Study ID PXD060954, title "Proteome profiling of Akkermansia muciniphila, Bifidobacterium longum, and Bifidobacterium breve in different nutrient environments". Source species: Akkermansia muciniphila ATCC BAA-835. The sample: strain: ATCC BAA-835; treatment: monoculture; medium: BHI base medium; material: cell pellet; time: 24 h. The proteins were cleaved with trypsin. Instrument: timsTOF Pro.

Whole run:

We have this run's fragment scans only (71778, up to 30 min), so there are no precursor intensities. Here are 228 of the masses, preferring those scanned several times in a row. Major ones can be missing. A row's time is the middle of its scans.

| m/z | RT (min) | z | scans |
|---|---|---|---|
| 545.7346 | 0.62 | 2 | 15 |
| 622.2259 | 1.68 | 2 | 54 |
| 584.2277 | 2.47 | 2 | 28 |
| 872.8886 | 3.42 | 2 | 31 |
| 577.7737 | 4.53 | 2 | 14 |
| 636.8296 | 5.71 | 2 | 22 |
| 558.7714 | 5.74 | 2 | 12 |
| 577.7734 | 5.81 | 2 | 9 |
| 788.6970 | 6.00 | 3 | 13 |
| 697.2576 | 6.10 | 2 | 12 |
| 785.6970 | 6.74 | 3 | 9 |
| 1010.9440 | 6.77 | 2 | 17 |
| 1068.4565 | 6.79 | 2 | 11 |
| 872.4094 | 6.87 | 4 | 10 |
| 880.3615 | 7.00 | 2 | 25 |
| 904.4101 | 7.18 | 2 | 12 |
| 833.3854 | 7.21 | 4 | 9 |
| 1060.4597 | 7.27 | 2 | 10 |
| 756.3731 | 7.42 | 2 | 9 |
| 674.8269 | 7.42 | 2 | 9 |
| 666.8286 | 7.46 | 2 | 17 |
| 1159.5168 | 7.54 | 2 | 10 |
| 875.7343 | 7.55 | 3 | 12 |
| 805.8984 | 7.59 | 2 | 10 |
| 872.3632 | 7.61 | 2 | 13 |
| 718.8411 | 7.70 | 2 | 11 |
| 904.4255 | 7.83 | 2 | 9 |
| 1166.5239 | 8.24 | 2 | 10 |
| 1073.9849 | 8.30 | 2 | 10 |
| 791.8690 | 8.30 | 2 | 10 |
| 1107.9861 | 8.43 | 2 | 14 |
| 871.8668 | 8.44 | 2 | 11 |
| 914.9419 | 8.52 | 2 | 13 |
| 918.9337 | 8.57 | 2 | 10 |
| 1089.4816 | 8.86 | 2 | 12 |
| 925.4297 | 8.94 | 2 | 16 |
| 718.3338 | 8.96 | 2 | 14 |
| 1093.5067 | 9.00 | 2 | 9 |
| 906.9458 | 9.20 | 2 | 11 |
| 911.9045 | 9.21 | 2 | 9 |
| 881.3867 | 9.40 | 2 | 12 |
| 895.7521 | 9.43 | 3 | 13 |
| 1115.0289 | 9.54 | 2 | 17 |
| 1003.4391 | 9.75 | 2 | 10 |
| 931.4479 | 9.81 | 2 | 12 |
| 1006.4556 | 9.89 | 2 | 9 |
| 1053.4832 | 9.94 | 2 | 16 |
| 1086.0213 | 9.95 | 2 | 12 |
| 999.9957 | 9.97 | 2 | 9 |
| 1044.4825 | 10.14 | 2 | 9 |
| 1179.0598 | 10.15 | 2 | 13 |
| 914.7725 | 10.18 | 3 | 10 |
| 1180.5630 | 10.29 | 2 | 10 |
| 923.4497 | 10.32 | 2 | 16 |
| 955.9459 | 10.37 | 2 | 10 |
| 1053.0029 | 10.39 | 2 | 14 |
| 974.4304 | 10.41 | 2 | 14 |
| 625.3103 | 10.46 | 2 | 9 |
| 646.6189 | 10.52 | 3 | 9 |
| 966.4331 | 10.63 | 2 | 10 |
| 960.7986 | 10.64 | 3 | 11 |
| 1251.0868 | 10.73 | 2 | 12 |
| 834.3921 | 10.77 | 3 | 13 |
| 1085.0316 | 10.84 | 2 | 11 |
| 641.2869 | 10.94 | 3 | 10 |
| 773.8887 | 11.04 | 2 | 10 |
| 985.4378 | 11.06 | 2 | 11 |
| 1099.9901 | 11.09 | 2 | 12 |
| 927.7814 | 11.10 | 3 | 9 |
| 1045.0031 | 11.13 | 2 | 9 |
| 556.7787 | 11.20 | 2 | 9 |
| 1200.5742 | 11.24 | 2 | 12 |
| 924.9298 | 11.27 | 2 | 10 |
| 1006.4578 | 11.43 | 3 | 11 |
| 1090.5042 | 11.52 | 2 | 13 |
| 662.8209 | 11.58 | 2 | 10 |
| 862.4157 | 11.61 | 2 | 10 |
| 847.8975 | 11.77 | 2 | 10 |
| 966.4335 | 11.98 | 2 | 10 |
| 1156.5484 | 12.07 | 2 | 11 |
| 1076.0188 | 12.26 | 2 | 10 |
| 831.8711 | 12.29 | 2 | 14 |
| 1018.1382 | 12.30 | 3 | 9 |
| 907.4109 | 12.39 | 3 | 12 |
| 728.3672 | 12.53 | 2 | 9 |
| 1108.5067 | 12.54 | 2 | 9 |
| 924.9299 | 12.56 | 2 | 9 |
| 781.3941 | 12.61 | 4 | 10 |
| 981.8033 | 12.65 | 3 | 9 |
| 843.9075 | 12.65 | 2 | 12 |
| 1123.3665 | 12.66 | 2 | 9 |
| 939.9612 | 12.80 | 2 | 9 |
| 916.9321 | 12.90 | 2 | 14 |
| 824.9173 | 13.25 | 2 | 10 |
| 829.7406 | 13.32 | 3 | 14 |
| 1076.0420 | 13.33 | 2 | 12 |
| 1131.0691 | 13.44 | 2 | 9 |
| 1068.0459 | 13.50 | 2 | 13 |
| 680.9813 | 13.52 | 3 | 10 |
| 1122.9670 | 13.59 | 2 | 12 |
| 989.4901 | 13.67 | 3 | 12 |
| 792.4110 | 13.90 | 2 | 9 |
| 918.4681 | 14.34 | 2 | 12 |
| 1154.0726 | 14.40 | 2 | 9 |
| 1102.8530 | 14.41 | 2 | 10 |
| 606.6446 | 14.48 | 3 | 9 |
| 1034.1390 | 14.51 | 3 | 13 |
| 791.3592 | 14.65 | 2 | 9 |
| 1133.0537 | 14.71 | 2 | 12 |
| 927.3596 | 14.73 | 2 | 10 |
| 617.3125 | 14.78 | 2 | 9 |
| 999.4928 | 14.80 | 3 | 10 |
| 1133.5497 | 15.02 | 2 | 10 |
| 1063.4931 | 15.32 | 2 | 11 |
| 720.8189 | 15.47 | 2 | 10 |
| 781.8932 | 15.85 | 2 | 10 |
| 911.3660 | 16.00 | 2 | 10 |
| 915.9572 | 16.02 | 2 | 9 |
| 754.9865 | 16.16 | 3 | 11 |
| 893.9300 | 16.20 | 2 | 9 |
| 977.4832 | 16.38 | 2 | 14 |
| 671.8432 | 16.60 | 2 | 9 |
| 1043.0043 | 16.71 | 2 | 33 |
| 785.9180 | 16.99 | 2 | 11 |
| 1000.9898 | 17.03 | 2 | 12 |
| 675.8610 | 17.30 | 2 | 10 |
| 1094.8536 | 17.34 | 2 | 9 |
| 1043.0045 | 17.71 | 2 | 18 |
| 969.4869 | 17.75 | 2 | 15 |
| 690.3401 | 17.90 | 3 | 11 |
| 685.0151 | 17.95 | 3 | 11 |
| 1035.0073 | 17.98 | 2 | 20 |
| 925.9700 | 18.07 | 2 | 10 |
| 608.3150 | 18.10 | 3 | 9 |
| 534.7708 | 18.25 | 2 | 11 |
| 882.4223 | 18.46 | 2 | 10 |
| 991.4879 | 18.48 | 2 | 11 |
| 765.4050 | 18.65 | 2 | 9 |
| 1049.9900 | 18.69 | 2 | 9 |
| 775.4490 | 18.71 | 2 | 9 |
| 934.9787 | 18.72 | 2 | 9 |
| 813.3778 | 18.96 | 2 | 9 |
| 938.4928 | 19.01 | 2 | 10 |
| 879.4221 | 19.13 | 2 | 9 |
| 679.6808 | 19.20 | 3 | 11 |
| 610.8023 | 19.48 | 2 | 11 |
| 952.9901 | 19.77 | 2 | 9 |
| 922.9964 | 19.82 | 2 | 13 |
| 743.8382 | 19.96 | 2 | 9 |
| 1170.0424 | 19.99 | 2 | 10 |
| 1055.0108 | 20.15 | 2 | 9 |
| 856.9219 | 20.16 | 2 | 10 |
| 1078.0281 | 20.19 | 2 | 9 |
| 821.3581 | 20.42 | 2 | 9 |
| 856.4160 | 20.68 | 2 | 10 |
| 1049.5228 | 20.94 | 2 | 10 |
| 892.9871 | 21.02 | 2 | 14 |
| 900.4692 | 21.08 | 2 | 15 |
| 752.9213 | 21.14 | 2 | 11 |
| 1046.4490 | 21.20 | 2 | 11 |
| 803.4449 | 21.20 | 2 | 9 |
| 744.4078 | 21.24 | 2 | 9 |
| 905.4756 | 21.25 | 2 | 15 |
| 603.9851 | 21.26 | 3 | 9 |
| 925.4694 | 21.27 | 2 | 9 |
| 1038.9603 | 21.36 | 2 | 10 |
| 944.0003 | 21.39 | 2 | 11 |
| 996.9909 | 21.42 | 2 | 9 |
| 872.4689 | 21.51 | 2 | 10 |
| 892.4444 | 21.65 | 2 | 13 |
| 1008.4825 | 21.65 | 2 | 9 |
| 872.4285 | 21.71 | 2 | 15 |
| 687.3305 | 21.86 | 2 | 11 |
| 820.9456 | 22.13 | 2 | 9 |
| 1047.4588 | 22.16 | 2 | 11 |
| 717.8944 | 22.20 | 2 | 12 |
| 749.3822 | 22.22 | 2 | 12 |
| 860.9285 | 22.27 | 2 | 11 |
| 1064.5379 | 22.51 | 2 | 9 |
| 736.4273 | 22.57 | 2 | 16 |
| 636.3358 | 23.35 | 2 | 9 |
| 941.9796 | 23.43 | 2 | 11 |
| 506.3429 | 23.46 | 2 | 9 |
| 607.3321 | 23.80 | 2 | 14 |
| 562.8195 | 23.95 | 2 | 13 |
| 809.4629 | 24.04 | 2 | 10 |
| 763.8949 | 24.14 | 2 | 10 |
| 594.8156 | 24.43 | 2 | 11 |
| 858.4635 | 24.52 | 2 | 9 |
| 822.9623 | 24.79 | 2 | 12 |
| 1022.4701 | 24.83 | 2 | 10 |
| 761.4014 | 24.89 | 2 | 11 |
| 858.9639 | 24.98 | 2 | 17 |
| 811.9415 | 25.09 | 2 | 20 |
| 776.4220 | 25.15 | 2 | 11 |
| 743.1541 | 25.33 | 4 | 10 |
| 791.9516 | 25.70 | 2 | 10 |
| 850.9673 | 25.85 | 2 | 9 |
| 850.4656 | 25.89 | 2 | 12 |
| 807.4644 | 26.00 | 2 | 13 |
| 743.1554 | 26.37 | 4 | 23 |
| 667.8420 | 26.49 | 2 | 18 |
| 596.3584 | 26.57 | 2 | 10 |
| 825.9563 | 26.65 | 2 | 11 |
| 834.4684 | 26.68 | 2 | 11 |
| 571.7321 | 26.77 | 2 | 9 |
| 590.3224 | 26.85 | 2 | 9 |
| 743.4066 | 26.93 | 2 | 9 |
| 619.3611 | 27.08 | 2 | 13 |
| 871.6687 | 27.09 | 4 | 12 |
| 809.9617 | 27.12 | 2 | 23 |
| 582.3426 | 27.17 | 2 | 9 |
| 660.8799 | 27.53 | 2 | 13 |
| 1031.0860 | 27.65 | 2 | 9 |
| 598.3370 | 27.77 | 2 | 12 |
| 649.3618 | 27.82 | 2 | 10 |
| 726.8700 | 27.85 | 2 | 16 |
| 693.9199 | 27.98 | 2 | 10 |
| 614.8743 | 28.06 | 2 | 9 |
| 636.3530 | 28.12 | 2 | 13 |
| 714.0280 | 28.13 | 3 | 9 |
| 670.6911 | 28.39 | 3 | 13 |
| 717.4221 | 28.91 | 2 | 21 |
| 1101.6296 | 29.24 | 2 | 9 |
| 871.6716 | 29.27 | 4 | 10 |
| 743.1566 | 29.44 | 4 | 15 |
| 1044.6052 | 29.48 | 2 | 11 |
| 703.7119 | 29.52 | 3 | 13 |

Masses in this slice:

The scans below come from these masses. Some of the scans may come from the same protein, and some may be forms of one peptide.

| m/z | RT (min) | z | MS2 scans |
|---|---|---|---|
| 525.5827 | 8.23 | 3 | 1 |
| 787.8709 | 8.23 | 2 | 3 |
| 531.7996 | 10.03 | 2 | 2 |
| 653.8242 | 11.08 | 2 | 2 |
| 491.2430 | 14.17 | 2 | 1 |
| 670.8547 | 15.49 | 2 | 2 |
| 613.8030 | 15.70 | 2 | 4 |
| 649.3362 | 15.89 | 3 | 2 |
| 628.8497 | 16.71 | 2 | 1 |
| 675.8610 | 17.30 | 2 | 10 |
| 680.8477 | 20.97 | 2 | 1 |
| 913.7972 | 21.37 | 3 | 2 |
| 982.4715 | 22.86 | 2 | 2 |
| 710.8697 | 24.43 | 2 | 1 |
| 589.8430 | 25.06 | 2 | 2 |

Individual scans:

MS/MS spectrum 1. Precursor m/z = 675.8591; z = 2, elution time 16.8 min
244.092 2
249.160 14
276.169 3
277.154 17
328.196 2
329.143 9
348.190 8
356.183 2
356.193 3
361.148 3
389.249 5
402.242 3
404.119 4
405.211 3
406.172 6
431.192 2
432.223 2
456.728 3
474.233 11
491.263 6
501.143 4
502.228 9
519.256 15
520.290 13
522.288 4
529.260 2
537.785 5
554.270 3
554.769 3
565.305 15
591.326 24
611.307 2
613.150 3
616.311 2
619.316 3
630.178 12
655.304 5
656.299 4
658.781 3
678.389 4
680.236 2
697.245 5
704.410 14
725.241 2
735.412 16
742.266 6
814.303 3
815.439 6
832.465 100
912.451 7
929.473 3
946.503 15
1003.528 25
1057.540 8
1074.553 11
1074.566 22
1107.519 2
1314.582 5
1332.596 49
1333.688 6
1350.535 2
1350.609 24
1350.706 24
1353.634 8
Plausible peptides:
1. LYAGNPGLYNLR - 0.85
2. IYAGNPGLYNLR - 0.15
Interpreted peaks (best match):
244.092 2 none
249.160 14 a2
276.169 3 none
277.154 17 b2
328.196 2 none
329.143 9 none
348.190 8 b3
356.183 2 none
356.193 3 none
361.148 3 none
389.249 5 none
402.242 3 y3
404.119 4 none
405.211 3 b4
406.172 6 internal YAGN
431.192 2 none
432.223 2 none
456.728 3 none
474.233 11 none
491.263 6 none
501.143 4 none
502.228 9 b5-NH3
519.256 15 b5
520.290 13 none
522.288 4 none
529.260 2 none
537.785 5 y10^2+
554.270 3 none
554.769 3 none
565.305 15 y4
591.326 24 none
611.307 2 none
613.150 3 none
616.311 2 b6
619.316 3 y11^2+
630.178 12 none
655.304 5 none
656.299 4 b7-NH3
658.781 3 none
678.389 4 y5
680.236 2 none
697.245 5 none
704.410 14 none
725.241 2 none
735.412 16 y6
742.266 6 none
814.303 3 none
815.439 6 y7-NH3
832.465 100 y7
912.451 7 none
929.473 3 y8-NH3
946.503 15 y8
1003.528 25 y9
1057.540 8 y10-NH3
1074.553 11 none
1074.566 22 y10
1107.519 2 none
1314.582 5 none
1332.596 49 none
1333.688 6 none
1350.535 2 none
1350.609 24 none
1350.706 24 prec
1353.634 8 none

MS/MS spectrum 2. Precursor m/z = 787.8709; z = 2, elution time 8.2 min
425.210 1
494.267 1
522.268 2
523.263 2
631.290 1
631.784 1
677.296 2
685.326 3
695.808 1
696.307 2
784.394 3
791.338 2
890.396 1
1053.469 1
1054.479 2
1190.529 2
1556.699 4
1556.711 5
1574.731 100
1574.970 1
Plausible peptides:
1. LAEAHYVNHDYSR - 0.90
Interpreted peaks:
425.210 1 y3
494.267 1 a5
522.268 2 b5
523.263 2 none
631.290 1 y10^2+
631.784 1 none
677.296 2 y5
685.326 3 b6
695.808 1 y11^2+
696.307 2 none
784.394 3 b7
791.338 2 y6
890.396 1 none
1053.469 1 y8
1054.479 2 y8 iso1
1190.529 2 y9
1556.699 4 none
1556.711 5 none
1574.731 100 prec
1574.970 1 none

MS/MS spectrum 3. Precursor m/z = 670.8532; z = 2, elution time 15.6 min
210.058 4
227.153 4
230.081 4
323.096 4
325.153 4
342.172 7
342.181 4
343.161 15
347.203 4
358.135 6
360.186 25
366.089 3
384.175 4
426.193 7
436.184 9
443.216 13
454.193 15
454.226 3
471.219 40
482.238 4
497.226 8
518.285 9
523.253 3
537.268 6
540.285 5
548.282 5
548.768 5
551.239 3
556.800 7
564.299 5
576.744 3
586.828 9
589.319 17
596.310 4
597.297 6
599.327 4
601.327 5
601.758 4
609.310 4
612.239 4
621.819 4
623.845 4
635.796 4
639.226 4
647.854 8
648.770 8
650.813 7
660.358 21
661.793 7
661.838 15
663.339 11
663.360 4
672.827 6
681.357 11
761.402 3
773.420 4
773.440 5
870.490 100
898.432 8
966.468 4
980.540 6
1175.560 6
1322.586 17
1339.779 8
Plausible peptides:
1. LDNQPLAAELEK - 0.99
Interpreted peaks:
210.058 4 none
227.153 4 none
230.081 4 none
323.096 4 none
325.153 4 b3-H2O
342.172 7 none
342.181 4 none
343.161 15 b3
347.203 4 none
358.135 6 internal DNQ
360.186 25 none
366.089 3 none
384.175 4 none
426.193 7 none
436.184 9 none
443.216 13 internal AELE
454.193 15 b4-NH3
454.226 3 none
471.219 40 b4
482.238 4 none
497.226 8 none
518.285 9 y4
523.253 3 none
537.268 6 none
540.285 5 none
548.282 5 y10-NH3^2+
548.768 5 none
551.239 3 none
556.800 7 y10^2+
564.299 5 none
576.744 3 none
586.828 9 none
589.319 17 y5
596.310 4 none
597.297 6 none
599.327 4 none
601.327 5 none
601.758 4 none
609.310 4 none
612.239 4 none
621.819 4 none
623.845 4 none
635.796 4 none
639.226 4 none
647.854 8 none
648.770 8 none
650.813 7 none
660.358 21 y6
661.793 7 none
661.838 15 none
663.339 11 none
663.360 4 none
672.827 6 none
681.357 11 b6
761.402 3 none
773.420 4 none
773.440 5 y7
870.490 100 y8
898.432 8 none
966.468 4 none
980.540 6 y9-H2O
1175.560 6 none
1322.586 17 none
1339.779 8 none

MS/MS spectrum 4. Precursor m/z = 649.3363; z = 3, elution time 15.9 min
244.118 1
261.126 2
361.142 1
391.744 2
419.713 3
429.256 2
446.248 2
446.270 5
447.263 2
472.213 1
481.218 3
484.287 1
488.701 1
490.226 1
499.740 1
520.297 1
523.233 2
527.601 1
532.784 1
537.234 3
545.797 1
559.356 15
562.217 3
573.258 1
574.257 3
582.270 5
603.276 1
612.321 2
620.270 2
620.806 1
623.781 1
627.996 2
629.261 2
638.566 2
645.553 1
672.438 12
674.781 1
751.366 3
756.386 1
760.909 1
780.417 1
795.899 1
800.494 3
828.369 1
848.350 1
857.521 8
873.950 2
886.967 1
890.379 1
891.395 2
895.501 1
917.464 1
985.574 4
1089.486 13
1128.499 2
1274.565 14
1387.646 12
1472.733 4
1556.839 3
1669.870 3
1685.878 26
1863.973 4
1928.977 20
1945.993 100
Plausible peptides:
1. LM[+15.9949]EGDKEAAQGQLLSAIR - 0.99
Interpreted peaks:
244.118 1 none
261.126 2 b2
361.142 1 none
391.744 2 y7-H2O^2+
419.713 3 none
429.256 2 none
446.248 2 none
446.270 5 y4
447.263 2 none
472.213 1 b9-H2O^2+
481.218 3 b9^2+
484.287 1 y9-H2O^2+
488.701 1 none
490.226 1 none
499.740 1 none
520.297 1 y10-NH3^2+
523.233 2 none
527.601 1 none
532.784 1 none
537.234 3 none
545.797 1 none
559.356 15 y5
562.217 3 b5
573.258 1 none
574.257 3 none
582.270 5 none
603.276 1 none
612.321 2 none
620.270 2 none
620.806 1 none
623.781 1 none
627.996 2 none
629.261 2 none
638.566 2 none
645.553 1 none
672.438 12 y6
674.781 1 none
751.366 3 none
756.386 1 none
760.909 1 none
780.417 1 none
795.899 1 none
800.494 3 y7
828.369 1 none
848.350 1 none
857.521 8 y8
873.950 2 none
886.967 1 none
890.379 1 b8
891.395 2 none
895.501 1 none
917.464 1 none
985.574 4 y9
1089.486 13 b10
1128.499 2 b11-H2O
1274.565 14 b12
1387.646 12 b13
1472.733 4 none
1556.839 3 y15
1669.870 3 none
1685.878 26 y16
1863.973 4 none
1928.977 20 none
1945.993 100 prec

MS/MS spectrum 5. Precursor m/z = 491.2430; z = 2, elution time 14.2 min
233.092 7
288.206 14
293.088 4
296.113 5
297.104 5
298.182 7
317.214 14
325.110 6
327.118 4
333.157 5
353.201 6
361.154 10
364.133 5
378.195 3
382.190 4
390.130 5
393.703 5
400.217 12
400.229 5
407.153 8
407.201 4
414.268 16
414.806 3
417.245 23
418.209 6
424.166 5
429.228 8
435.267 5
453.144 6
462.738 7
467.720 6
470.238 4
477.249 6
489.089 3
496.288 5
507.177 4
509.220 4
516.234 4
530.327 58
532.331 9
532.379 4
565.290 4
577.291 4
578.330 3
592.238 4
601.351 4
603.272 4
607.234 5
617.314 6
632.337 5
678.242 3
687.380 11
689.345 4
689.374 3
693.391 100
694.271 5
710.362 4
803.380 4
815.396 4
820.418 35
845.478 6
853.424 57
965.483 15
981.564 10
Plausible peptides:
1. GAC[+57.0215]YIEIR - 0.99
Interpreted peaks:
233.092 7 none
288.206 14 y2
293.088 4 none
296.113 5 none
297.104 5 none
298.182 7 none
317.214 14 none
325.110 6 none
327.118 4 none
333.157 5 none
353.201 6 none
361.154 10 none
364.133 5 none
378.195 3 none
382.190 4 none
390.130 5 none
393.703 5 none
400.217 12 y3-NH3
400.229 5 none
407.153 8 none
407.201 4 none
414.268 16 none
414.806 3 none
417.245 23 y3
418.209 6 y6-H2O^2+
424.166 5 none
429.228 8 none
435.267 5 none
453.144 6 none
462.738 7 y7^2+
467.720 6 none
470.238 4 none
477.249 6 none
489.089 3 none
496.288 5 none
507.177 4 none
509.220 4 none
516.234 4 none
530.327 58 y4
532.331 9 none
532.379 4 none
565.290 4 none
577.291 4 none
578.330 3 none
592.238 4 none
601.351 4 none
603.272 4 none
607.234 5 none
617.314 6 none
632.337 5 none
678.242 3 none
687.380 11 none
689.345 4 none
689.374 3 none
693.391 100 y5
694.271 5 none
710.362 4 none
803.380 4 none
815.396 4 none
820.418 35 none
845.478 6 none
853.424 57 y6
965.483 15 none
981.564 10 none

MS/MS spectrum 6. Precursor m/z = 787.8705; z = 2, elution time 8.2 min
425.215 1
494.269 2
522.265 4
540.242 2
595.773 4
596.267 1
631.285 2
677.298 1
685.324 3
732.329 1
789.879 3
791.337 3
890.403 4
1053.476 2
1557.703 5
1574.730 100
Same precursor as scan 2 and at about the same time. Recurring here: scan 2's b5, b6, y3, y5, y6, y8 and y10^2+.
Plausible peptides:
1. LAEAHYVNHDYSR - 0.99
Interpreted peaks:
425.215 1 y3
494.269 2 a5
522.265 4 b5
540.242 2 y4
595.773 4 y9^2+
596.267 1 none
631.285 2 y10^2+
677.298 1 y5
685.324 3 b6
732.329 1 none
789.879 3 none
791.337 3 y6
890.403 4 y7
1053.476 2 y8
1557.703 5 none
1574.730 100 prec

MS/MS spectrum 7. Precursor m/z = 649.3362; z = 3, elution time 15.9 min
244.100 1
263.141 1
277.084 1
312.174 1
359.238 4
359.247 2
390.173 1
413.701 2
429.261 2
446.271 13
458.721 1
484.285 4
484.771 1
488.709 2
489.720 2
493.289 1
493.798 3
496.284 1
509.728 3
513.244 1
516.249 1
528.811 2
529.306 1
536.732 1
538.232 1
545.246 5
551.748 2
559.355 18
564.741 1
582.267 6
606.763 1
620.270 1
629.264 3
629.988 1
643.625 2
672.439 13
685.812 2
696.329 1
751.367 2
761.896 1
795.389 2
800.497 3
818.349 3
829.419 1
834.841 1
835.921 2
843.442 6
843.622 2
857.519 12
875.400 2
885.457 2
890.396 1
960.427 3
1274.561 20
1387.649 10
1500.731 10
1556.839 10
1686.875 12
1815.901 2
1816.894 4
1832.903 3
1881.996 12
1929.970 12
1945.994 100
Same precursor as scan 4 and at about the same time. Recurring here: that scan's b12, b13, y4, y5, y6, y7, y8 and y15.
Plausible peptides:
1. LM[+15.9949]EGDKEAAQGQLLSAIR - 0.99
Interpreted peaks:
244.100 1 none
263.141 1 none
277.084 1 internal M[+15.9949]E
312.174 1 none
359.238 4 y3
359.247 2 none
390.173 1 b3
413.701 2 none
429.261 2 y8^2+
446.271 13 y4
458.721 1 none
484.285 4 y9-H2O^2+
484.771 1 none
488.709 2 none
489.720 2 none
493.289 1 y9^2+
493.798 3 none
496.284 1 none
509.728 3 none
513.244 1 none
516.249 1 none
528.811 2 y10^2+
529.306 1 none
536.732 1 b10-NH3^2+
538.232 1 none
545.246 5 b10^2+
551.748 2 none
559.355 18 y5
564.741 1 none
582.267 6 none
606.763 1 none
620.270 1 none
629.264 3 none
629.988 1 none
643.625 2 none
672.439 13 y6
685.812 2 b13-NH3^2+
696.329 1 none
751.367 2 none
761.896 1 none
795.389 2 none
800.497 3 y7
818.349 3 none
829.419 1 none
834.841 1 none
835.921 2 none
843.442 6 y16^2+
843.622 2 none
857.519 12 y8
875.400 2 none
885.457 2 none
890.396 1 b8
960.427 3 none
1274.561 20 b12
1387.649 10 b13
1500.731 10 b14
1556.839 10 y15
1686.875 12 none
1815.901 2 y17-NH3
1816.894 4 y17-NH3 iso1
1832.903 3 y17
1881.996 12 none
1929.970 12 none
1945.994 100 prec

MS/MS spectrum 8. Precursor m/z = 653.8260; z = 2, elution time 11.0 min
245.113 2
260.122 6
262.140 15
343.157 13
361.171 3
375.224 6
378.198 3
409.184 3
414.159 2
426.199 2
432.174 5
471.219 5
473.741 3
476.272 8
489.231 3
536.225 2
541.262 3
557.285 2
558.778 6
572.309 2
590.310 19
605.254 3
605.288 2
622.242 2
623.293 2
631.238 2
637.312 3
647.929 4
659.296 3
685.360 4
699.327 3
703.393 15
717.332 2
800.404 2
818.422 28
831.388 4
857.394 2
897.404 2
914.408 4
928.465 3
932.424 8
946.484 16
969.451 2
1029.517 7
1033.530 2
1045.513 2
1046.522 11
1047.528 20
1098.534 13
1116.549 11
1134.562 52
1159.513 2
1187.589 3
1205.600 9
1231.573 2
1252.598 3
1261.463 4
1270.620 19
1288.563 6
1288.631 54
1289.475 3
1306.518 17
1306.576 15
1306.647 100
Plausible peptides:
1. TASTQDLNTLKD - 0.99
Interpreted peaks:
245.113 2 y2-NH3
260.122 6 b3
262.140 15 y2
343.157 13 b4-H2O
361.171 3 b4
375.224 6 y3
378.198 3 none
409.184 3 none
414.159 2 none
426.199 2 none
432.174 5 internal STQD
471.219 5 b5-H2O
473.741 3 y8^2+
476.272 8 y4
489.231 3 b5
536.225 2 none
541.262 3 none
557.285 2 none
558.778 6 y10-H2O^2+
572.309 2 y5-H2O
590.310 19 y5
605.254 3 none
605.288 2 none
622.242 2 none
623.293 2 none
631.238 2 none
637.312 3 none
647.929 4 none
659.296 3 none
685.360 4 none
699.327 3 b7-H2O
703.393 15 y6
717.332 2 b7
800.404 2 y7-H2O
818.422 28 y7
831.388 4 b8
857.394 2 none
897.404 2 none
914.408 4 b9-H2O
928.465 3 y8-H2O
932.424 8 b9
946.484 16 y8
969.451 2 none
1029.517 7 y9-H2O
1033.530 2 none
1045.513 2 b10
1046.522 11 none
1047.528 20 y9
1098.534 13 none
1116.549 11 y10-H2O
1134.562 52 y10
1159.513 2 none
1187.589 3 y11-H2O
1205.600 9 y11
1231.573 2 none
1252.598 3 none
1261.463 4 none
1270.620 19 none
1288.563 6 none
1288.631 54 none
1289.475 3 none
1306.518 17 none
1306.576 15 none
1306.647 100 prec

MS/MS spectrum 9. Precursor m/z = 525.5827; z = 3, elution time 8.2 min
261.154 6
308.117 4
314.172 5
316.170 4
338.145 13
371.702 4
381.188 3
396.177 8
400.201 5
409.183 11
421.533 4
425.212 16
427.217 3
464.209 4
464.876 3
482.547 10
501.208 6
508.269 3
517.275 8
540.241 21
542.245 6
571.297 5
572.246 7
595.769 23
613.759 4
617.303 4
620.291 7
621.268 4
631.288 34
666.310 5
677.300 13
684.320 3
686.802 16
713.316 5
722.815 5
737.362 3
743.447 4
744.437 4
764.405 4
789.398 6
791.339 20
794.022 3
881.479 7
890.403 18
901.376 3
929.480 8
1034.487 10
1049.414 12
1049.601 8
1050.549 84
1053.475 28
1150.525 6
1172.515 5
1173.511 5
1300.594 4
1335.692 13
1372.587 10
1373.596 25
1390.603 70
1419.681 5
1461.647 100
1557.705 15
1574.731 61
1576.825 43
Same neutral mass as scan 6, at another charge and at about the same time. Recurring here: scan 6's y3, y4, y5, y6, y7, y8, y9^2+ and y10^2+.
Plausible peptides:
1. LAEAHYVNHDYSR - 0.99
Interpreted peaks:
261.154 6 none
308.117 4 none
314.172 5 b3
316.170 4 none
338.145 13 internal EAH
371.702 4 none
381.188 3 none
396.177 8 y6^2+
400.201 5 none
409.183 11 internal AEAH
421.533 4 none
425.212 16 y3
427.217 3 none
464.209 4 y11^3+
464.876 3 none
482.547 10 none
501.208 6 internal EAHY
508.269 3 none
517.275 8 none
540.241 21 y4
542.245 6 none
571.297 5 none
572.246 7 none
595.769 23 y9^2+
613.759 4 none
617.303 4 none
620.291 7 none
621.268 4 none
631.288 34 y10^2+
666.310 5 none
677.300 13 y5
684.320 3 none
686.802 16 y11-H2O^2+
713.316 5 none
722.815 5 y12-NH3^2+
737.362 3 none
743.447 4 none
744.437 4 none
764.405 4 none
789.398 6 none
791.339 20 y6
794.022 3 none
881.479 7 none
890.403 18 y7
901.376 3 none
929.480 8 none
1034.487 10 none
1049.414 12 none
1049.601 8 none
1050.549 84 none
1053.475 28 y8
1150.525 6 b10
1172.515 5 y9-H2O
1173.511 5 y9-NH3
1300.594 4 none
1335.692 13 none
1372.587 10 y11-H2O
1373.596 25 y11-NH3
1390.603 70 y11
1419.681 5 none
1461.647 100 y12
1557.705 15 none
1574.731 61 prec
1576.825 43 none

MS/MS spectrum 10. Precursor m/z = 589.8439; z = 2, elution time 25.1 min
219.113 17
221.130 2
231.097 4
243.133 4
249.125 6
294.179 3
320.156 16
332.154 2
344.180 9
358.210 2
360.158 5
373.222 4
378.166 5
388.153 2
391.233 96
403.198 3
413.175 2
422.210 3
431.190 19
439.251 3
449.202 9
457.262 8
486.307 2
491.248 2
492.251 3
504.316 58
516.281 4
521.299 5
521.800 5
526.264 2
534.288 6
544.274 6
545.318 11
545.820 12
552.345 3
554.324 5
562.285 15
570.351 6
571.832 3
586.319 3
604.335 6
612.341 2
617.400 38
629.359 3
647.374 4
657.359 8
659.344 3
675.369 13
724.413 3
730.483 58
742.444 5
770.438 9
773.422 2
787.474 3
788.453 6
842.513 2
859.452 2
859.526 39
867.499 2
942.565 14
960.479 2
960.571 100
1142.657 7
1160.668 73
Plausible peptides:
1. AFTELLLPFK - 0.99
Interpreted peaks:
219.113 17 b2
221.130 2 internal FT-CO
231.097 4 internal TE
243.133 4 internal EL
249.125 6 internal FT
294.179 3 y2
320.156 16 b3
332.154 2 none
344.180 9 internal TEL
358.210 2 internal LPF
360.158 5 none
373.222 4 y3-H2O
378.166 5 internal FTE
388.153 2 none
391.233 96 y3
403.198 3 none
413.175 2 none
422.210 3 none
431.190 19 b4-H2O
439.251 3 none
449.202 9 b4
457.262 8 internal TELL
486.307 2 y4-H2O
491.248 2 internal FTEL
492.251 3 none
504.316 58 y4
516.281 4 none
521.299 5 none
521.800 5 none
526.264 2 none
534.288 6 a5
544.274 6 b5-H2O
545.318 11 y9-H2O^2+
545.820 12 y9-H2O^2+ iso1
552.345 3 none
554.324 5 y9^2+
562.285 15 b5
570.351 6 none
571.832 3 none
586.319 3 none
604.335 6 none
612.341 2 none
617.400 38 y5
629.359 3 none
647.374 4 a6
657.359 8 b6-H2O
659.344 3 none
675.369 13 b6
724.413 3 none
730.483 58 y6
742.444 5 none
770.438 9 b7-H2O
773.422 2 none
787.474 3 none
788.453 6 b7
842.513 2 none
859.452 2 none
859.526 39 y7
867.499 2 b8-H2O
942.565 14 y8-H2O
960.479 2 none
960.571 100 y8
1142.657 7 none
1160.668 73 none

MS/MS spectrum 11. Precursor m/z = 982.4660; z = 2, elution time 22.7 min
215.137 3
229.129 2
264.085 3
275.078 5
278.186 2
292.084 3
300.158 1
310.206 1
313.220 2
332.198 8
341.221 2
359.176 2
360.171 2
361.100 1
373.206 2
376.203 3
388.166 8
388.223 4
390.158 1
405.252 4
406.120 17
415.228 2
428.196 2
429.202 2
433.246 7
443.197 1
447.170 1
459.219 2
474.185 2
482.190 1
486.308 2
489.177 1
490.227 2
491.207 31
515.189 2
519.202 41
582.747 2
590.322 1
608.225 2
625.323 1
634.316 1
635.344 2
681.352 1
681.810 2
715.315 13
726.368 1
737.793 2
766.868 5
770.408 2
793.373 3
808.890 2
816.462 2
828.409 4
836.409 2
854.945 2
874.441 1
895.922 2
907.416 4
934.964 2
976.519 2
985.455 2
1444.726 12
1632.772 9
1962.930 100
Plausible peptides: no reliable match

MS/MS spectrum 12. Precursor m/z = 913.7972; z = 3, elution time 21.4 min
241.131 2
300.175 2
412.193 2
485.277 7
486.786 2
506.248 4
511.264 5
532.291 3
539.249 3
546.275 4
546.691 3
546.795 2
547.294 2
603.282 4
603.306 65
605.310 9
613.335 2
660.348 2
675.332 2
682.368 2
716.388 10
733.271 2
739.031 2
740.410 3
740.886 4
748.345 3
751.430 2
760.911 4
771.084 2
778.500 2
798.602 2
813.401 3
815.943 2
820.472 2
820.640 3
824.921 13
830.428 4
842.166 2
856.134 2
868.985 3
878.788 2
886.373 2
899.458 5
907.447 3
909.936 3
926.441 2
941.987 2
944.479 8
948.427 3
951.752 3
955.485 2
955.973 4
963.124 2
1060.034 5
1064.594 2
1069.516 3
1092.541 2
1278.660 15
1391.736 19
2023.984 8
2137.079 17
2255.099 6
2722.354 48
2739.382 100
Plausible peptides:
1. RQSLPASPSPAWIQEFNNLPETTR - 0.90
Interpreted peaks:
241.131 2 none
300.175 2 none
412.193 2 none
485.277 7 b4
486.786 2 none
506.248 4 y4
511.264 5 none
532.291 3 none
539.249 3 none
546.275 4 y9^2+
546.691 3 none
546.795 2 b11^2+
547.294 2 b11^2+ iso1
603.282 4 none
603.306 65 y5
605.310 9 none
613.335 2 none
660.348 2 none
675.332 2 none
682.368 2 none
716.388 10 y6
733.271 2 none
739.031 2 none
740.410 3 b7
740.886 4 none
748.345 3 none
751.430 2 none
760.911 4 none
771.084 2 none
778.500 2 none
798.602 2 none
813.401 3 y7-NH3
815.943 2 none
820.472 2 none
820.640 3 none
824.921 13 b15^2+
830.428 4 y7
842.166 2 none
856.134 2 none
868.985 3 none
878.788 2 none
886.373 2 none
899.458 5 y15-H2O^2+
907.447 3 b9-NH3
909.936 3 none
926.441 2 none
941.987 2 none
944.479 8 y8
948.427 3 none
951.752 3 none
955.485 2 b17^2+
955.973 4 none
963.124 2 none
1060.034 5 b19-H2O^2+
1064.594 2 none
1069.516 3 none
1092.541 2 none
1278.660 15 b12
1391.736 19 b13
2023.984 8 b18
2137.079 17 b19
2255.099 6 y20
2722.354 48 none
2739.382 100 prec

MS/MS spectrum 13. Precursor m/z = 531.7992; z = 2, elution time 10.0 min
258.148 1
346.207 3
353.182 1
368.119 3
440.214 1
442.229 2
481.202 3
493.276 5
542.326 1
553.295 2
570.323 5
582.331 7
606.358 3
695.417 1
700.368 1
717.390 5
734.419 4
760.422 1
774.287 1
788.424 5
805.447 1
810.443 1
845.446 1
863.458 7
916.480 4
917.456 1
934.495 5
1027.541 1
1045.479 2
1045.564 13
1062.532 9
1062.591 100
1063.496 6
Plausible peptides:
1. KAEQLFAQK - 0.99
Interpreted peaks:
258.148 1 none
346.207 3 y3
353.182 1 none
368.119 3 none
440.214 1 b4-NH3
442.229 2 internal AEQL
481.202 3 none
493.276 5 y4
542.326 1 a5
553.295 2 b5-NH3
570.323 5 b5
582.331 7 none
606.358 3 y5
695.417 1 none
700.368 1 b6-NH3
717.390 5 b6
734.419 4 y6
760.422 1 none
774.287 1 none
788.424 5 b7
805.447 1 none
810.443 1 none
845.446 1 y7-H2O
863.458 7 y7
916.480 4 b8
917.456 1 none
934.495 5 y8
1027.541 1 none
1045.479 2 none
1045.564 13 none
1062.532 9 none
1062.591 100 prec
1063.496 6 none

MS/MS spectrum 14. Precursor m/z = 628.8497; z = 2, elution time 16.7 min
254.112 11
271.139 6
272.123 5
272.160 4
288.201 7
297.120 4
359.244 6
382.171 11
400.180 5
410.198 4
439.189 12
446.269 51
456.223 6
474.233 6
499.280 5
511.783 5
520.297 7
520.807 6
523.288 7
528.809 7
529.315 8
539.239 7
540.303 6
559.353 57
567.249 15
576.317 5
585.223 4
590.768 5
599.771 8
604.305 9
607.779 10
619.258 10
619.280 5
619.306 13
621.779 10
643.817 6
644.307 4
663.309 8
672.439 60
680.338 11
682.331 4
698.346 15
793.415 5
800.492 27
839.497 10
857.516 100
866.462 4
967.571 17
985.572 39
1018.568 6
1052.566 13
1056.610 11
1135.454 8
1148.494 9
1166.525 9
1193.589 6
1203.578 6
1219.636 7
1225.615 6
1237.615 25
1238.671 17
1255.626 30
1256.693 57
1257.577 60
Compared with scan 7, the neutral mass is about 689.30 Da lighter. The peaks in common include that scan's y4, y5, y6, y7, y8 and y10^2+. Shifted by that mass: scan 7's b13 to 698.346 (b7 here).
Plausible peptides:
1. EAAQGQLLSAIR - 0.99
Interpreted peaks:
254.112 11 b3-H2O
271.139 6 internal AAQ
272.123 5 b3
272.160 4 internal LSA
288.201 7 y2
297.120 4 none
359.244 6 none
382.171 11 b4-H2O
400.180 5 b4
410.198 4 none
439.189 12 b5-H2O
446.269 51 y4
456.223 6 none
474.233 6 none
499.280 5 none
511.783 5 none
520.297 7 y10-NH3^2+
520.807 6 none
523.288 7 none
528.809 7 y10^2+
529.315 8 y10^2+ iso1
539.239 7 none
540.303 6 none
559.353 57 y5
567.249 15 b6-H2O
576.317 5 none
585.223 4 none
590.768 5 none
599.771 8 none
604.305 9 none
607.779 10 none
619.258 10 none
619.280 5 none
619.306 13 none
621.779 10 none
643.817 6 none
644.307 4 none
663.309 8 none
672.439 60 y6
680.338 11 b7-H2O
682.331 4 none
698.346 15 b7
793.415 5 b8-H2O
800.492 27 y7
839.497 10 y8-H2O
857.516 100 y8
866.462 4 none
967.571 17 y9-H2O
985.572 39 y9
1018.568 6 none
1052.566 13 none
1056.610 11 y10
1135.454 8 none
1148.494 9 none
1166.525 9 none
1193.589 6 none
1203.578 6 none
1219.636 7 none
1225.615 6 none
1237.615 25 none
1238.671 17 none
1255.626 30 none
1256.693 57 prec
1257.577 60 none

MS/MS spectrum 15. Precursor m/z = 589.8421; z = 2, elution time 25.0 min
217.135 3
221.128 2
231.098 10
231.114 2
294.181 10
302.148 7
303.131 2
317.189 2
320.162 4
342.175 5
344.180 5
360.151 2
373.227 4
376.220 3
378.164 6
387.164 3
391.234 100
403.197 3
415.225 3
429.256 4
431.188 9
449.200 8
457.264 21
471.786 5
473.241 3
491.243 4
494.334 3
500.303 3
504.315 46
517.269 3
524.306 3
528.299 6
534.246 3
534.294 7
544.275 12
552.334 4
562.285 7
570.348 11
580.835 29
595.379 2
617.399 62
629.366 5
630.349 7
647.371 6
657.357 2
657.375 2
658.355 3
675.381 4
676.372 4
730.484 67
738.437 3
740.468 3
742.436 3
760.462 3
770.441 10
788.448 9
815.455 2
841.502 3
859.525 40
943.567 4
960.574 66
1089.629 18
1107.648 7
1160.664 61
Same precursor as scan 10 and at about the same time. Recurring here: that scan's b7, y2, y3, y4, y5, y6, y7 and y8.
Plausible peptides:
1. AFTELLLPFK - 0.99
Interpreted peaks:
217.135 3 none
221.128 2 none
231.098 10 internal TE
231.114 2 none
294.181 10 y2
302.148 7 b3-H2O
303.131 2 none
317.189 2 none
320.162 4 b3
342.175 5 none
344.180 5 internal TEL
360.151 2 none
373.227 4 none
376.220 3 none
378.164 6 internal FTE
387.164 3 none
391.234 100 y3
403.197 3 none
415.225 3 none
429.256 4 none
431.188 9 b4-H2O
449.200 8 b4
457.264 21 internal TELL
471.786 5 y8-H2O^2+
473.241 3 none
491.243 4 none
494.334 3 none
500.303 3 none
504.315 46 y4
517.269 3 none
524.306 3 none
528.299 6 none
534.246 3 none
534.294 7 a5
544.275 12 b5-H2O
552.334 4 none
562.285 7 b5
570.348 11 none
580.835 29 prec-H2O^2+
595.379 2 none
617.399 62 y5
629.366 5 none
630.349 7 none
647.371 6 a6
657.357 2 b6-H2O
657.375 2 none
658.355 3 none
675.381 4 b6
676.372 4 none
730.484 67 y6
738.437 3 none
740.468 3 none
742.436 3 none
760.462 3 a7
770.441 10 b7-H2O
788.448 9 b7
815.455 2 none
841.502 3 y7-H2O
859.525 40 y7
943.567 4 none
960.574 66 y8
1089.629 18 y9-H2O
1107.648 7 y9
1160.664 61 none

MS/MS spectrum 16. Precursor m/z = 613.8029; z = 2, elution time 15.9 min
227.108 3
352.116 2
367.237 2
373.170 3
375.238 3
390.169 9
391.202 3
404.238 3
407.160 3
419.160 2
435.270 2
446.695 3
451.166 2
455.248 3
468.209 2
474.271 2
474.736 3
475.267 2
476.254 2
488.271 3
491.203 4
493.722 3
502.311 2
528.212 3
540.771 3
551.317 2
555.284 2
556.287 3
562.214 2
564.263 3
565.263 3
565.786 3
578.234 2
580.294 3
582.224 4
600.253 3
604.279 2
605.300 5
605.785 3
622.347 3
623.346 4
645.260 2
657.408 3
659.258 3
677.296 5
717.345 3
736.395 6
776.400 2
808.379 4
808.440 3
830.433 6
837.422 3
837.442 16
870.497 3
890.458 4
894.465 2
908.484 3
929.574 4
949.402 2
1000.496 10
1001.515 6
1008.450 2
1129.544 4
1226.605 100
Plausible peptides: unassigned

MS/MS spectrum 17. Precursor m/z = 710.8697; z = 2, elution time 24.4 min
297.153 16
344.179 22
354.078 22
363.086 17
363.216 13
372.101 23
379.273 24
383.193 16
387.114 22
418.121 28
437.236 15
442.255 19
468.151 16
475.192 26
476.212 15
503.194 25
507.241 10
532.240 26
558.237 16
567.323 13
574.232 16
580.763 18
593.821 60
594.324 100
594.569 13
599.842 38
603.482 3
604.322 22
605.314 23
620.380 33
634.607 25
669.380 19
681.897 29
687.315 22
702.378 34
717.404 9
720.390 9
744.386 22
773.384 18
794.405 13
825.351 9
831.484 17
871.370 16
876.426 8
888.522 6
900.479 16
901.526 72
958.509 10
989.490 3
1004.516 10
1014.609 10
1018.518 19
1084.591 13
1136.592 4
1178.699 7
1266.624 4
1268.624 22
Plausible peptides: unknown

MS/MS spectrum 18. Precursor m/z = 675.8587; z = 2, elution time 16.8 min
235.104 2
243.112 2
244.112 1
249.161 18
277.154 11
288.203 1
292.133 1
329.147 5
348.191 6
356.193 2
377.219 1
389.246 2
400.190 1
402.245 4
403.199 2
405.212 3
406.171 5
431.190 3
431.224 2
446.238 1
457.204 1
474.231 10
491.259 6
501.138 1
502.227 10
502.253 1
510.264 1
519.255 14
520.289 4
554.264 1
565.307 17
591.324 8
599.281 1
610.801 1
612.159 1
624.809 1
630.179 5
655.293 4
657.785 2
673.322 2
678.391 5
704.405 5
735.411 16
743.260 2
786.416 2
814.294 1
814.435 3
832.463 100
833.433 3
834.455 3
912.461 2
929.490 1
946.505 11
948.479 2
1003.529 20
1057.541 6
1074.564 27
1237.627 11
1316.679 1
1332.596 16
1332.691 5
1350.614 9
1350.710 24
The same precursor as scan 1 and at about the same time. Shared peaks include that scan's y3, y4, y5, y6, y7, y8, y9 and y10.
Plausible peptides:
1. LYAGNPGLYNLR - 0.85
2. IYAGNPGLYNLR - 0.15
Interpreted peaks (best match):
235.104 2 none
243.112 2 none
244.112 1 none
249.161 18 a2
277.154 11 b2
288.203 1 y2
292.133 1 none
329.147 5 none
348.191 6 b3
356.193 2 none
377.219 1 a4
389.246 2 none
400.190 1 none
402.245 4 y3
403.199 2 none
405.212 3 b4
406.171 5 internal YAGN
431.190 3 none
431.224 2 internal PGLY
446.238 1 none
457.204 1 none
474.231 10 none
491.259 6 a5
501.138 1 none
502.227 10 b5-NH3
502.253 1 none
510.264 1 none
519.255 14 b5
520.289 4 none
554.264 1 none
565.307 17 y4
591.324 8 none
599.281 1 b6-NH3
610.801 1 y11-NH3^2+
612.159 1 none
624.809 1 none
630.179 5 none
655.293 4 none
657.785 2 none
673.322 2 b7
678.391 5 y5
704.405 5 none
735.411 16 y6
743.260 2 none
786.416 2 b8
814.294 1 none
814.435 3 none
832.463 100 y7
833.433 3 none
834.455 3 none
912.461 2 none
929.490 1 y8-NH3
946.505 11 y8
948.479 2 none
1003.529 20 y9
1057.541 6 y10-NH3
1074.564 27 y10
1237.627 11 y11
1316.679 1 none
1332.596 16 none
1332.691 5 none
1350.614 9 none
1350.710 24 prec

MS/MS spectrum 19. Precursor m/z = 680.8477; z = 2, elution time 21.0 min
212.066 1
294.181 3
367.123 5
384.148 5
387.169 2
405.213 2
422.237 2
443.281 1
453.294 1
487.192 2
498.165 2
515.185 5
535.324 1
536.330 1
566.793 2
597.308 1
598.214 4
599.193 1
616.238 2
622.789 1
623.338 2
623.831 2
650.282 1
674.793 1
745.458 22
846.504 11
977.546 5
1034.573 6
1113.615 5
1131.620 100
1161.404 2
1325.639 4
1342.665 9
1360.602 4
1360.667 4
Plausible peptides:
1. DNPGMTPLLQFK - 0.99
Interpreted peaks:
212.066 1 b2-H2O
294.181 3 y2
367.123 5 b4-NH3
384.148 5 b4
387.169 2 internal PGMT
405.213 2 y3-NH3
422.237 2 y3
443.281 1 none
453.294 1 none
487.192 2 a5
498.165 2 b5-NH3
515.185 5 b5
535.324 1 y4
536.330 1 none
566.793 2 none
597.308 1 internal PGMTPL
598.214 4 none
599.193 1 none
616.238 2 b6
622.789 1 none
623.338 2 y11^2+
623.831 2 none
650.282 1 none
674.793 1 none
745.458 22 y6
846.504 11 y7
977.546 5 y8
1034.573 6 y9
1113.615 5 y10-H2O
1131.620 100 y10
1161.404 2 none
1325.639 4 none
1342.665 9 none
1360.602 4 none
1360.667 4 none

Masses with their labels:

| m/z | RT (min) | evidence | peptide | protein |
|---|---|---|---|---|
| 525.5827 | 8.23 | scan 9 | LAEAHYVNHDYSR | TPR repeat-containing protein (B2UMV2) |
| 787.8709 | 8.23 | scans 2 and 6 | LAEAHYVNHDYSR | TPR repeat-containing protein (B2UMV2) |
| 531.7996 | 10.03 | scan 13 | KAEQLFAQK | TPR repeat-containing protein (B2UMV2) |
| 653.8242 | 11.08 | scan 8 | TASTQDLNTLKD | nuoK |
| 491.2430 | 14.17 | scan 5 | GAC[+57.0215]YIEIR | TPR repeat-containing protein (B2UMV2) |
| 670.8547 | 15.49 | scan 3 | LDNQPLAAELEK | TPR repeat-containing protein (B2UMV2) |
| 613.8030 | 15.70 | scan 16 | not assigned | - |
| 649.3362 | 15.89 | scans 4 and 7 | LM[+15.9949]EGDKEAAQGQLLSAIR | TPR repeat-containing protein (B2UMV2) |
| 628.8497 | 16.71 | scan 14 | EAAQGQLLSAIR | TPR repeat-containing protein (B2UMV2) |
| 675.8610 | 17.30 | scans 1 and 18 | LYAGNPGLYNLR | TPR repeat-containing protein (B2UMV2) |
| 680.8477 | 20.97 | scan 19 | DNPGMTPLLQFK | TPR repeat-containing protein (B2UMV2) |
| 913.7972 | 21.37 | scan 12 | RQSLPASPSPAWIQEFNNLPETTR | TPR repeat-containing protein (B2UMV2) |
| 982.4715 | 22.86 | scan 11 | not assigned | - |
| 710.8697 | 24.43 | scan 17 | not assigned | - |
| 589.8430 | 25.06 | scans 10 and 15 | AFTELLLPFK | TPR repeat-containing protein (B2UMV2) |

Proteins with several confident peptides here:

- Scans 1, 2, 3, 4, 5, 6, 7, 9, 10, 12, 13, 14, 15, 18 and 19: 10 peptides of TPR repeat-containing protein (Amuc_0316, B2UMV2). These scans cover residues 21-44, 53-61, 76-95, 121-133, 137-158, 166-177 and 197-214 of its 257 residues.